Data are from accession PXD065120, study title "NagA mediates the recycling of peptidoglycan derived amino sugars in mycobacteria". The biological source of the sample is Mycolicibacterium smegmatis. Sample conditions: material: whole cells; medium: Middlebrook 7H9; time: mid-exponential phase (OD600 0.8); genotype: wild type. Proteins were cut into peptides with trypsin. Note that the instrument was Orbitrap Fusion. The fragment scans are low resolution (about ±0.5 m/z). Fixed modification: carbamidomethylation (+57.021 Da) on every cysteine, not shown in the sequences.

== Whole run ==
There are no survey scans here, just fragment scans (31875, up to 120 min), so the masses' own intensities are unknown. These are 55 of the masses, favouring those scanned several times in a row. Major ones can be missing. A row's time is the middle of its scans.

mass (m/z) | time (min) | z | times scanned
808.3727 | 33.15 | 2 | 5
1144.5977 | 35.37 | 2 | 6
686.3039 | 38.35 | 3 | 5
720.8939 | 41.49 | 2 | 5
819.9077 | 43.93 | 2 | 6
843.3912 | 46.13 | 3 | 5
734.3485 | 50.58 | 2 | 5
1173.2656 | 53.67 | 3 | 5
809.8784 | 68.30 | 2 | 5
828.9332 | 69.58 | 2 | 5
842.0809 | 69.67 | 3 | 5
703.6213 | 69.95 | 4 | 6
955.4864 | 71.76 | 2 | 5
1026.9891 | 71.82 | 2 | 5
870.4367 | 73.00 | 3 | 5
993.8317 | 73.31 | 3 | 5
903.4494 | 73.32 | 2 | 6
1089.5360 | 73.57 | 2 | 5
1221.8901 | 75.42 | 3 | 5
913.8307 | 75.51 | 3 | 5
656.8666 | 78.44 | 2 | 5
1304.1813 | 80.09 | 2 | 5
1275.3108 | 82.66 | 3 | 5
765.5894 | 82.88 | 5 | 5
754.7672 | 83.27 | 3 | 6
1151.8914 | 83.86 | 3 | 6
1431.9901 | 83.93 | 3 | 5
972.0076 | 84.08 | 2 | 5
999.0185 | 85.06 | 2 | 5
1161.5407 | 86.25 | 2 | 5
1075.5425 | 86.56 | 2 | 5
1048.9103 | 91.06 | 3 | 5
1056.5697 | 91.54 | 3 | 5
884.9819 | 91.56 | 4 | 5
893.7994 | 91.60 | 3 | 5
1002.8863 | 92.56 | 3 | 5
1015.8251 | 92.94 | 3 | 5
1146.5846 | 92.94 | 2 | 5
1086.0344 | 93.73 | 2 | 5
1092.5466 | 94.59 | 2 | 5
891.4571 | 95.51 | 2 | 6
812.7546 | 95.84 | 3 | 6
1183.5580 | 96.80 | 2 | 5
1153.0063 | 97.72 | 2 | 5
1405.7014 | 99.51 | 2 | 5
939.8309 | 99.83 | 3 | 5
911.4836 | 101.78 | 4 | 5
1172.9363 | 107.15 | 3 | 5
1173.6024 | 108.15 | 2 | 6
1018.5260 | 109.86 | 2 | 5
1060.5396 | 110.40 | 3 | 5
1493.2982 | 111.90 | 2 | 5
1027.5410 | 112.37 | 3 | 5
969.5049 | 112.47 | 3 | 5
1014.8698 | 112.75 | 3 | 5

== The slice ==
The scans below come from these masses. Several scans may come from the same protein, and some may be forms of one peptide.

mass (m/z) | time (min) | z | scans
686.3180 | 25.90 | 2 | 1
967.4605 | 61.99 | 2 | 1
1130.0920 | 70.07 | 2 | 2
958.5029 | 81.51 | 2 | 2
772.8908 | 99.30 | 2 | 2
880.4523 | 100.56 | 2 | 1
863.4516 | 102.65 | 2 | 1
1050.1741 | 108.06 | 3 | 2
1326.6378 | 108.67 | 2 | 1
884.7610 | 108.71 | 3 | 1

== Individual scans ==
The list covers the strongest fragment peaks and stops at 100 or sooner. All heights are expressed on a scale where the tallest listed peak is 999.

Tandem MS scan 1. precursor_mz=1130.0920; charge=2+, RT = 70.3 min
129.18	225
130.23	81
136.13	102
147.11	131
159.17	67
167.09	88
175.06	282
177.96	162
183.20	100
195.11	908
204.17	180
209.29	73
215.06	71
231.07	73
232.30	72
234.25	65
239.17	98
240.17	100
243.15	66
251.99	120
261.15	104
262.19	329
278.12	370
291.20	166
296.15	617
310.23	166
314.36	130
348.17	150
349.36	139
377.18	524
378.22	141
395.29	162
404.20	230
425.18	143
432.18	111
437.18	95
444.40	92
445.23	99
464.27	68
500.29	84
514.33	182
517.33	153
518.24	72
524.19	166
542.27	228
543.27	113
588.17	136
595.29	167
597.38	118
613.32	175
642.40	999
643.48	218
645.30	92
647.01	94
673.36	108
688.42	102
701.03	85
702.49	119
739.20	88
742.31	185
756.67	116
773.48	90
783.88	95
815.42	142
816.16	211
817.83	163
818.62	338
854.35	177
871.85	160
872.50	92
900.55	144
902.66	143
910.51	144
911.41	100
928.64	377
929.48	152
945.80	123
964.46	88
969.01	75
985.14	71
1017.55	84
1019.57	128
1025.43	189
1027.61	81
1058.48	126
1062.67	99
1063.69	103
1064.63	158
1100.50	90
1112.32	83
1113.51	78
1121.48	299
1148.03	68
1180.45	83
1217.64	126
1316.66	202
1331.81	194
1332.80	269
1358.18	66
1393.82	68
Annotated peaks: y1-H2O+ (129.18), Imm-Y (136.13), y1+ (147.11), a2+ (167.09), b2+ (195.11), y2+ (204.17), b3-H2O+ (278.12), y3+ (291.20), b3+ (296.15), b4-H2O+ (377.18), b4-H2O+ M+1 (378.22), b4+ (395.29), y4+ (404.20), y5-NH3+ (500.29), a5+ (514.33), y5+ (517.33), y5+ M+1 (518.24), b5-H2O+ (524.19), b5+ (542.27), b6-H2O+ (595.29), b6+ (613.32), b7+ (742.31), b9-H2O+ (910.51), b9-H2O+ M+1 (911.41), b17++ (928.64), b18++ (985.14), b10+ (1025.43), y9+ (1062.67), y12+ (1331.81)
Possible peptides:
1. GHTVFAEGEPGDRLYIIISGK, 0.99

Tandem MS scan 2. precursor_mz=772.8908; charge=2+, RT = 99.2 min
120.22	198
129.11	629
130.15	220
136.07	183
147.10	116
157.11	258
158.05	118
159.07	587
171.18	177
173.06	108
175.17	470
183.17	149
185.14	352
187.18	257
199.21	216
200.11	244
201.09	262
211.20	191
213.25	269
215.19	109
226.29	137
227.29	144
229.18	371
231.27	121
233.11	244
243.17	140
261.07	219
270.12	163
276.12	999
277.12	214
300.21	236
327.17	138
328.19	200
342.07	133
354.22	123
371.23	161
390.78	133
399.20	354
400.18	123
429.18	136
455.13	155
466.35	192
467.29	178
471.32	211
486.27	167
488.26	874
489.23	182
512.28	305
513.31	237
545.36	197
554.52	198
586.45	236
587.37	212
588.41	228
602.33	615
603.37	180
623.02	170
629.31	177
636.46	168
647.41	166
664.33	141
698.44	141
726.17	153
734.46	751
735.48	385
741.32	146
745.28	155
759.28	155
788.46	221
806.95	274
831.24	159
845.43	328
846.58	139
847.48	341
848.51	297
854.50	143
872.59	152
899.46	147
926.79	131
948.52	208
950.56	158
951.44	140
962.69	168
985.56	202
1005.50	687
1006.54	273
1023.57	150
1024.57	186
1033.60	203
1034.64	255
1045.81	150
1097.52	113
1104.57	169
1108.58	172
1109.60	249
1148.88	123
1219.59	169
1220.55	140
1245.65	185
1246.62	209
Annotated peaks: Imm-F (120.22), a2+ or y1-H2O+ (157.11), Imm-W (159.07), y1+ (175.17), b2+ (185.14), y2+ (276.12), b3+ (300.21), y4+ (488.26), y4+ M+1 (489.23), b5+ (512.28), y5+ (587.37), y6+ (734.46), y6+ M+1 (735.48), y7+ (847.48), y8+ (1033.60), y10+ (1245.65)
Possible peptides:
1. LADPDWLFVPDTR, 0.99

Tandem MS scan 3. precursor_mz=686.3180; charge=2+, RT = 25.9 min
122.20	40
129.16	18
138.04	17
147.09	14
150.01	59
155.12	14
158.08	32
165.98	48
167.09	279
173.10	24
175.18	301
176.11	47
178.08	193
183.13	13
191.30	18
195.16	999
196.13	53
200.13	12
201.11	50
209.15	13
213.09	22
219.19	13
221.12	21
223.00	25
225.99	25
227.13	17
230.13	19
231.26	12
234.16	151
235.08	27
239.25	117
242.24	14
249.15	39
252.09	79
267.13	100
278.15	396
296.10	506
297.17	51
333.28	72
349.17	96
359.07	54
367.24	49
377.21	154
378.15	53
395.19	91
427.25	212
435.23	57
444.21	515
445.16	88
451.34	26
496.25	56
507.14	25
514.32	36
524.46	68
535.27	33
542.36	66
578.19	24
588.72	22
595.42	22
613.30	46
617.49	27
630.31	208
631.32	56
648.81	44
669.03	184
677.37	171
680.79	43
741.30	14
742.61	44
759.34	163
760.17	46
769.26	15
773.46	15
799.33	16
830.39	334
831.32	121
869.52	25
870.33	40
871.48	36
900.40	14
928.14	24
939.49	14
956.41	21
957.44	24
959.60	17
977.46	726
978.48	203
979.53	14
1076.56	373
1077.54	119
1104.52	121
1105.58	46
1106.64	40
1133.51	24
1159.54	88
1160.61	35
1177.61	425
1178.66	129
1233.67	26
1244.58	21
Compared with scan 1, this peptide measures about 887.55 Da lighter. Recurring here: scan 1's b2+, b3+, b4+ and b5+. Moved by the same mass: that scan's y9+ to 175.18 (y1+ here), y12+ to 444.21 (y4+ here).
Annotated peaks: y1-NH3+ (158.08), a2+ (167.09), y1+ (175.18), b2-NH3+ (178.08), b2+ (195.16), b3-H2O+ (278.15), b3+ (296.10), a4+ (367.24), b4-H2O+ (377.21), b4-H2O+ M+1 (378.15), b4+ (395.19), y4-NH3+ (427.25), y4+ (444.21), y4+ M+1 (445.16), a5+ (514.32), b5+ (542.36), b6-H2O+ (595.42), y6+ (630.31), y6+ M+1 (631.32), prec-H2O++ (677.37), y7-H2O+ (741.30), y7+ (759.34), y7+ M+1 (760.17), y8+ (830.39), y8+ M+1 (831.32), y9+ (977.46), y9+ M+1 (978.48), y10+ (1076.56), y10+ M+1 (1077.54), y11-H2O+ (1159.54), y11+ (1177.61), y11+ M+1 (1178.66)
Possible peptides:
1. GHTVFAEGEPGDR, 0.99

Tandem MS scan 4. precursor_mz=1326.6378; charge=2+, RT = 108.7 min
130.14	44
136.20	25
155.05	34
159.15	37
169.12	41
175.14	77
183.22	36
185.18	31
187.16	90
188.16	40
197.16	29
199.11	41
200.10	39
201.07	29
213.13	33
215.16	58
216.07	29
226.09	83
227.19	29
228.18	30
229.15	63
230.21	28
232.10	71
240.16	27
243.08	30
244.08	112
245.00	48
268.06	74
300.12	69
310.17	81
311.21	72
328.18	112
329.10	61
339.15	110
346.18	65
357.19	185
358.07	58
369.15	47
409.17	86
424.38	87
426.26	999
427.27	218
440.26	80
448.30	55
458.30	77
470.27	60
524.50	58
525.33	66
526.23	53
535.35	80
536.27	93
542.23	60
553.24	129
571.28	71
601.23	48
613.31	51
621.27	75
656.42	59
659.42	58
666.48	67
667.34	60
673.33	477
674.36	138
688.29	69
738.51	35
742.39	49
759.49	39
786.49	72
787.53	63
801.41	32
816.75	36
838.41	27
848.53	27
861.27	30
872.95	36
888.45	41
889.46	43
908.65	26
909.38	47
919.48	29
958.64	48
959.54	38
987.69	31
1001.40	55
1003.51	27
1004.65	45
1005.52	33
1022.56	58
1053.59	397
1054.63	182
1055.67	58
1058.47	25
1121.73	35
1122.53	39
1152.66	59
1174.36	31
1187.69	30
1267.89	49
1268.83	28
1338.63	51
Annotated peaks: y1+ (175.14), b2-H2O+ (226.09), b2+ (244.08), b3-H2O+ (339.15), b3+ (357.19), b3+ M+1 (358.07), y4-NH3+ (409.17), y4+ (426.26), y4+ M+1 (427.27), b4+ (470.27), b5-H2O+ (553.24), b5+ (571.28), a6+ (656.42), b6-H2O+ (666.48), y6+ (688.29), y7+ (801.41), y8+ (888.45), y11+ (1187.69)
Possible peptides:
1. ENLLTIMGPSDM[Oxidation]FGELSIFDPGPR, 0.85
2. ENLLTIM[Oxidation]GPSDMFGELSIFDPGPR, 0.15
Localization is not certain.

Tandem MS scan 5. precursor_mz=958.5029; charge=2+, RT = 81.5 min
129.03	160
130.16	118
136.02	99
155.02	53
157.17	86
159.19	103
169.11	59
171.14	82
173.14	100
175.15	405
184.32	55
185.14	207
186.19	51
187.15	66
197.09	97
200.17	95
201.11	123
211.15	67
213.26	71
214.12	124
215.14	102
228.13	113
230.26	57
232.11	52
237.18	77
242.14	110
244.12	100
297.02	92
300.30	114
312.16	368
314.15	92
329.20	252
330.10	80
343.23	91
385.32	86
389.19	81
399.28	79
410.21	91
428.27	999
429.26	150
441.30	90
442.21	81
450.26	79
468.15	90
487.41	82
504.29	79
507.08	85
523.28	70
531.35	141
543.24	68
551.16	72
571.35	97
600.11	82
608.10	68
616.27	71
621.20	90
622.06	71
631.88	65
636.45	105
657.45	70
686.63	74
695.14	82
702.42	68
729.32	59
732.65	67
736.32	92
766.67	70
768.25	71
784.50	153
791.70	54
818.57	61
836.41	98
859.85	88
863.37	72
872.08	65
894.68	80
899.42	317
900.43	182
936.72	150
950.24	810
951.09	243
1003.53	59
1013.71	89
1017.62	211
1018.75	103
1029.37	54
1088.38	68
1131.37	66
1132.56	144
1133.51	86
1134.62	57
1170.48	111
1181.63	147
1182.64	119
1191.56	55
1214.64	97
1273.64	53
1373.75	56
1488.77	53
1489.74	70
Annotated peaks: a1+ (129.03), y1-H2O+ (157.17), y1+ (175.15), y2-H2O+ (214.12), a2+ (230.26), y2+ (232.11), y3-NH3+ (312.16), y3+ (329.20), y4-H2O+ (410.21), y4+ (428.27), y4+ M+1 (429.26), b8++ (450.26), b4-H2O+ (468.15), y5+ (543.24), b7+ (784.50), b8+ (899.42), b8+ M+1 (900.43), y9+ (1017.62), y9+ M+1 (1018.75), y10+ (1132.56), y10+ M+1 (1133.51), b12+ (1373.75), b13+ (1488.77)
Possible peptides:
1. RTNNNLADLIFTDVPGR, 0.99

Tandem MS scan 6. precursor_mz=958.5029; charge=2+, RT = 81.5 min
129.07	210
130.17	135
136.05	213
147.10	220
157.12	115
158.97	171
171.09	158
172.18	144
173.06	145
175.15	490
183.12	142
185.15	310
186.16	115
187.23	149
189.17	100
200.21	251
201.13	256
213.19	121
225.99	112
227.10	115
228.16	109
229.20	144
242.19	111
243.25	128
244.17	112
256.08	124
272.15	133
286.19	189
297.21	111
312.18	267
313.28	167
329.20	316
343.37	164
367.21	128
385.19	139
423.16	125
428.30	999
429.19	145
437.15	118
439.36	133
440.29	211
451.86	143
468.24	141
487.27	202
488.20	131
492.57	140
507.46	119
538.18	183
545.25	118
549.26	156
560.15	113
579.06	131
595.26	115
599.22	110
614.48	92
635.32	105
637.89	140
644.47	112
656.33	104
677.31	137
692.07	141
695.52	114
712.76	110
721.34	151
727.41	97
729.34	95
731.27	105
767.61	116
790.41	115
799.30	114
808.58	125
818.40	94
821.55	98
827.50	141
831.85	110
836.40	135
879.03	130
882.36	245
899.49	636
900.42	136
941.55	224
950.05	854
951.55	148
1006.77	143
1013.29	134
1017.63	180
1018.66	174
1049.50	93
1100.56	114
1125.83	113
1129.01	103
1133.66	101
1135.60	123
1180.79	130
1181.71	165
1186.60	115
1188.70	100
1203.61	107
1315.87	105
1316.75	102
The same precursor as scan 5 and at about the same time. Shared peaks include that scan's b8+, y1+, y3+, y4+ and y9+.
Annotated peaks: a1+ (129.07), y1-H2O+ (157.12), y1+ (175.15), y3-NH3+ (312.18), y3+ (329.20), y4+ (428.30), y4+ M+1 (429.19), b4-H2O+ (468.24), y6+ (644.47), b8+ (899.49), b8+ M+1 (900.42), y9+ (1017.63), y11-NH3+ (1186.60), y11+ (1203.61), y12+ (1316.75)
Possible peptides:
1. RTNNNLADLIFTDVPGR, 0.99

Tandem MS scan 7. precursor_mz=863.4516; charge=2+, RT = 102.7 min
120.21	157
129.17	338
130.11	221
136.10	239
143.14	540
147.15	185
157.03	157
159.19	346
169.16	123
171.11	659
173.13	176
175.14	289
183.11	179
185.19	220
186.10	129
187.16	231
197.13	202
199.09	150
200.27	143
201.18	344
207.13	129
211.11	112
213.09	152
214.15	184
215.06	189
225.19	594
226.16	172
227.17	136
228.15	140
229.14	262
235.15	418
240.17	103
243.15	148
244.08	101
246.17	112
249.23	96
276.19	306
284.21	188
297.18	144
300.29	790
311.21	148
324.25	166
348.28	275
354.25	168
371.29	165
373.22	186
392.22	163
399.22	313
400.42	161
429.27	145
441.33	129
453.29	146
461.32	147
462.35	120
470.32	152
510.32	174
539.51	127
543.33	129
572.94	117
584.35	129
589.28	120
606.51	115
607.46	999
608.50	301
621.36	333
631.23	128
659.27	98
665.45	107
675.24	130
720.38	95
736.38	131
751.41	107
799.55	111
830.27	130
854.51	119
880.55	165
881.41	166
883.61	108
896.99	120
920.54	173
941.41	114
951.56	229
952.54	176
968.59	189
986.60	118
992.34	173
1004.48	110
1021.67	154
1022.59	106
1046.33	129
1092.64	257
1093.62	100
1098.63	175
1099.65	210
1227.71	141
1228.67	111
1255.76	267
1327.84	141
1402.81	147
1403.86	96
Annotated peaks: Imm-F (120.21), Imm-Y (136.10), y1+ (175.14), a2+ (197.13), b2-H2O+ (207.13), y2-H2O+ (214.15), b2+ (225.19), b3+ (324.25), y4-NH3+ (441.33), b4-H2O+ (453.29), y5+ (621.36), y6+ (736.38), y13++ (751.41), prec-H2O++ (854.51), y8+ (920.54), y9+ (1021.67), y9+ M+1 (1022.59), y10+ (1092.64), y10+ M+1 (1093.62), y11+ (1255.76), y12+ (1402.81), y12+ M+1 (1403.86)
Possible peptides:
1. HSVFYATALDYLLGR, 0.99

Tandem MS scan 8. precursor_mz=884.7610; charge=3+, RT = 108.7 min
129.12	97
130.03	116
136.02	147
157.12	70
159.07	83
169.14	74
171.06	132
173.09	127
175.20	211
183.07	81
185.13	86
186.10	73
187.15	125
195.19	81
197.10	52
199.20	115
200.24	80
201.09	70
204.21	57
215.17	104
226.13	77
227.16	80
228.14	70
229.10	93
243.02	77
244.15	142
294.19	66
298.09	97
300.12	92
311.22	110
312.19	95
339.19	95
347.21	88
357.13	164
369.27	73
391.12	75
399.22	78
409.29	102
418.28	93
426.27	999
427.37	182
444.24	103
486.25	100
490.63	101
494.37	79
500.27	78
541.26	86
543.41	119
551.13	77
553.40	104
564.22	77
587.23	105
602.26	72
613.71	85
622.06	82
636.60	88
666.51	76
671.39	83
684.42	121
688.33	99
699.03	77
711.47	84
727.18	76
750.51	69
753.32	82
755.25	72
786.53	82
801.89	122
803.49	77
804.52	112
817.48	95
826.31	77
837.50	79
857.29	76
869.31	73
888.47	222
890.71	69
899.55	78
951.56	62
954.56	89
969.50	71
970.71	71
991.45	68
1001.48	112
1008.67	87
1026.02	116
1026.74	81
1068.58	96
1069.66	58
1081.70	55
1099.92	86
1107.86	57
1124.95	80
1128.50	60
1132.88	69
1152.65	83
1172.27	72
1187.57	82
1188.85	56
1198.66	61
The same neutral mass as scan 4, at another charge and at about the same time. Recurring here: scan 4's b2+, b3+, y1+, y4+, y6+, y8+ and y11+.
Annotated peaks: y1-H2O+ (157.12), y1+ (175.20), b2-H2O+ (226.13), b2-NH3+ (227.16), b2+ (244.15), y3-H2O+ (311.22), b3-H2O+ (339.19), b3+ (357.13), y4-NH3+ (409.29), y4+ (426.27), y4+ M+1 (427.37), y5+ (541.26), b5-H2O+ (553.40), y6-NH3+ (671.39), b6+ (684.42), y6+ (688.33), b15-H2O++ (817.48), y8+ (888.47), b9-H2O+ (951.56), b9+ (969.50), y9+ (1001.48), y11+ (1187.57)
Possible peptides:
1. ENLLTIMGPSDM[Oxidation]FGELSIFDPGPR, 0.85
2. ENLLTIM[Oxidation]GPSDMFGELSIFDPGPR, 0.15
Localization is not certain.

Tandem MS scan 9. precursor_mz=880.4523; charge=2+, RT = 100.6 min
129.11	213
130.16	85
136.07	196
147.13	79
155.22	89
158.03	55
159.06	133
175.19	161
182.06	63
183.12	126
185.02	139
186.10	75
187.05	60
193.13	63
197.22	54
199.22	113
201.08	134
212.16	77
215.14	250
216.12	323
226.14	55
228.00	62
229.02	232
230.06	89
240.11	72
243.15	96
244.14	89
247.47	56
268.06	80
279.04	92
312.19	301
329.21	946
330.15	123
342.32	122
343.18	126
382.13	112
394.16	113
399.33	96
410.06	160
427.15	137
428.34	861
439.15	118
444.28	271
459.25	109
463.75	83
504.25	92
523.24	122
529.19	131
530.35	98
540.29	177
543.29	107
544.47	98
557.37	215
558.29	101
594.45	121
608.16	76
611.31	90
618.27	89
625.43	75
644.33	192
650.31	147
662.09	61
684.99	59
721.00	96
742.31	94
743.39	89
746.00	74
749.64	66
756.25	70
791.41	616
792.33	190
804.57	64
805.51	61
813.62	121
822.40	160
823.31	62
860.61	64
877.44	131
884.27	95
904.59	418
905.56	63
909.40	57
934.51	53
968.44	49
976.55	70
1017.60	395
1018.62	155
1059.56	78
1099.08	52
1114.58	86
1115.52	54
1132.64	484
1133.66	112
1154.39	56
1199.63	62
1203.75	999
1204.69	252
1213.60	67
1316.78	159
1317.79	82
Compared with scan 5, the neutral mass is about 156.10 Da lighter. Recurring here: that scan's y1+, y3+, y4+, y5+, y9+ and y10+. Shifted by that mass: that scan's b8+ to 743.39 (b7+ here).
Annotated peaks: y1+ (175.19), b2-NH3+ (199.22), y2-NH3+ (215.14), b2+ (216.12), b3-H2O+ (312.19), y3+ (329.21), b3+ (330.15), b4-NH3+ (427.15), y4+ (428.34), b4+ (444.28), b5-NH3+ (540.29), y5+ (543.29), b5+ (557.37), b5+ M+1 (558.29), b6-NH3+ (611.31), y6+ (644.33), b7+ (743.39), y7+ (791.41), y7+ M+1 (792.33), y8+ (904.59), y8+ M+1 (905.56), y9+ (1017.60), y9+ M+1 (1018.62), y10+ (1132.64), y10+ M+1 (1133.66), b11-H2O+ (1199.63), y11+ (1203.75), y11+ M+1 (1204.69), y12+ (1316.78), y12+ M+1 (1317.79)
Possible peptides:
1. TNNNLADLIFTDVPGR, 0.99

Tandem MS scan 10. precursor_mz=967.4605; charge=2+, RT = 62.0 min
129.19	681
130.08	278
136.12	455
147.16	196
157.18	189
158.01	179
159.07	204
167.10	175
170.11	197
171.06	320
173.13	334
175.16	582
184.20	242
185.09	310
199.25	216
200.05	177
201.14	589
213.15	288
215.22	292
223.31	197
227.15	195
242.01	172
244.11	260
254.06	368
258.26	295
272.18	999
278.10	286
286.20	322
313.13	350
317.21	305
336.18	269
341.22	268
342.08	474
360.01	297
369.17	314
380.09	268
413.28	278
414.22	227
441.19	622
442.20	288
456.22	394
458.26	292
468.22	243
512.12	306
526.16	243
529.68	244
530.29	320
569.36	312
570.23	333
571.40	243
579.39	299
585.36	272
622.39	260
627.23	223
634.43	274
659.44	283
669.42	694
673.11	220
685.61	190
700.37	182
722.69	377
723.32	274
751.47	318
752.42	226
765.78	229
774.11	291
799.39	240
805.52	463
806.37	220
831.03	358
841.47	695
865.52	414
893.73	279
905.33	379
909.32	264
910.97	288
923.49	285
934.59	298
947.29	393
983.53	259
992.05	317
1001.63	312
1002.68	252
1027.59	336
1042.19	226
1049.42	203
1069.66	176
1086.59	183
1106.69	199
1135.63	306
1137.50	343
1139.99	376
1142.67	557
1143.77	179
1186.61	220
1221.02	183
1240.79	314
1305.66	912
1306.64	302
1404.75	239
Annotated peaks: Imm-Y (136.12), y1-H2O+ (157.18), y1+ (175.16), y2+ (272.18), b3-H2O+ (342.08), b4-H2O+ (441.19), b5+ (530.29), y6+ (570.23), y7+ (669.42), y9+ (841.47), y11+ (1027.59), y12+ (1142.67), y12+ M+1 (1143.77), y13+ (1305.66), y13+ M+1 (1306.64), y14+ (1404.75)
Possible peptides:
1. EETVAVYDADGDVVGAAPR, 0.99

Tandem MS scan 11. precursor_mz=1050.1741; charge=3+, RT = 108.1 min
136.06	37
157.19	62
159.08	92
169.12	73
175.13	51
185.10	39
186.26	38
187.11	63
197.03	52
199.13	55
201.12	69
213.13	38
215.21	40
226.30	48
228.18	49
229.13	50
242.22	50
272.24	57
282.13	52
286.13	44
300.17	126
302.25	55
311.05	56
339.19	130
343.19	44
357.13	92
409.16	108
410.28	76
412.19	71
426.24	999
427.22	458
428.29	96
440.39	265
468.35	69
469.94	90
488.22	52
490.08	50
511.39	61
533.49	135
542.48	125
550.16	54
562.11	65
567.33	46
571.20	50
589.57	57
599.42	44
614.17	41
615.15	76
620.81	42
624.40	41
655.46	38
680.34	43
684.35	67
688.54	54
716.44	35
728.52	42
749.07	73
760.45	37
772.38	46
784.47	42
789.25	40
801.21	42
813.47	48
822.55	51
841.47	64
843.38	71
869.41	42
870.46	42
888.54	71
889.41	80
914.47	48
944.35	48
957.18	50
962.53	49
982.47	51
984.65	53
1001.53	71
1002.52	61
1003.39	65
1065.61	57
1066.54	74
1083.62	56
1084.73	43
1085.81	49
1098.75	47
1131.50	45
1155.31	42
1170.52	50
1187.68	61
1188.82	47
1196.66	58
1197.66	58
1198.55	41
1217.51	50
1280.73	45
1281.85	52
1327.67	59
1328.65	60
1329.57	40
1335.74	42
Relative to scan 8, the neutral mass is about 496.24 Da heavier. Shared peaks include that scan's y1+, y4+, y8+, y9+ and y11+.
Annotated peaks: y1+ (175.13), b2+ (185.10), b3-H2O+ (282.13), b3+ (300.17), b4-H2O+ (339.19), b4+ (357.13), y4-NH3+ (409.16), y4+ (426.24), b10-H2O++ (533.49), b10++ (542.48), b8+ (869.41), y8+ (888.54), b9+ (982.47), y9+ (1001.53), b10-NH3+ (1066.54), b10+ (1083.62), b10+ M+1 (1084.73), y11-NH3+ (1170.52), y11+ (1187.68), y11+ M+1 (1188.82), b11+ (1196.66), b12+ (1327.67), b12+ M+1 (1328.65)
Possible peptides:
1. SPDGRENLLTIMGPSDMFGELSIFDPGPR, 0.99

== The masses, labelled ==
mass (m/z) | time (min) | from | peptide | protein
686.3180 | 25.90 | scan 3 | GHTVFAEGEPGDR | CRP-like cAMP-activated global transcriptional regulator (I7GFH6)
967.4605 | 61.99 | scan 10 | EETVAVYDADGDVVGAAPR | NUDIX hydrolase (I7FGB9)
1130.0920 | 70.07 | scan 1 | GHTVFAEGEPGDRLYIIISGK | CRP-like cAMP-activated global transcriptional regulator (I7GFH6)
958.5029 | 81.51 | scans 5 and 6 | RTNNNLADLIFTDVPGR | CRP-like cAMP-activated global transcriptional regulator (I7GFH6)
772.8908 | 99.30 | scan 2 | LADPDWLFVPDTR | NUDIX hydrolase (I7FGB9)
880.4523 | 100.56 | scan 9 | TNNNLADLIFTDVPGR | CRP-like cAMP-activated global transcriptional regulator (I7GFH6)
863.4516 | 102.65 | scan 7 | HSVFYATALDYLLGR | Isochorismatase hydrolase (I7FHV7)
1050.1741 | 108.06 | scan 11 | SPDGRENLLTIMGPSDMFGELSIFDPGPR | CRP-like cAMP-activated global transcriptional regulator (I7GFH6)
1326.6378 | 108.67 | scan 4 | ENLLTIMGPSDM[Oxidation]FGELSIFDPGPR (site uncertain) | CRP-like cAMP-activated global transcriptional regulator (I7GFH6)
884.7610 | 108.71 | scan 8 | ENLLTIMGPSDM[Oxidation]FGELSIFDPGPR (site uncertain) | CRP-like cAMP-activated global transcriptional regulator (I7GFH6)

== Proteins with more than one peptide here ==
- Scans 1, 3, 4, 5, 6, 8, 9 and 11: 6 peptides of CRP-like cAMP-activated global transcriptional regulator (MSMEI_6029, I7GFH6). These scans cover residues 34-54, 61-89 and 133-149 of its 224 residues.
- Scans 2 and 10: 2 peptides of NUDIX hydrolase (MSMEI_1410, I7FGB9). These scans cover residues 17-35 and 163-175 of its 184 residues.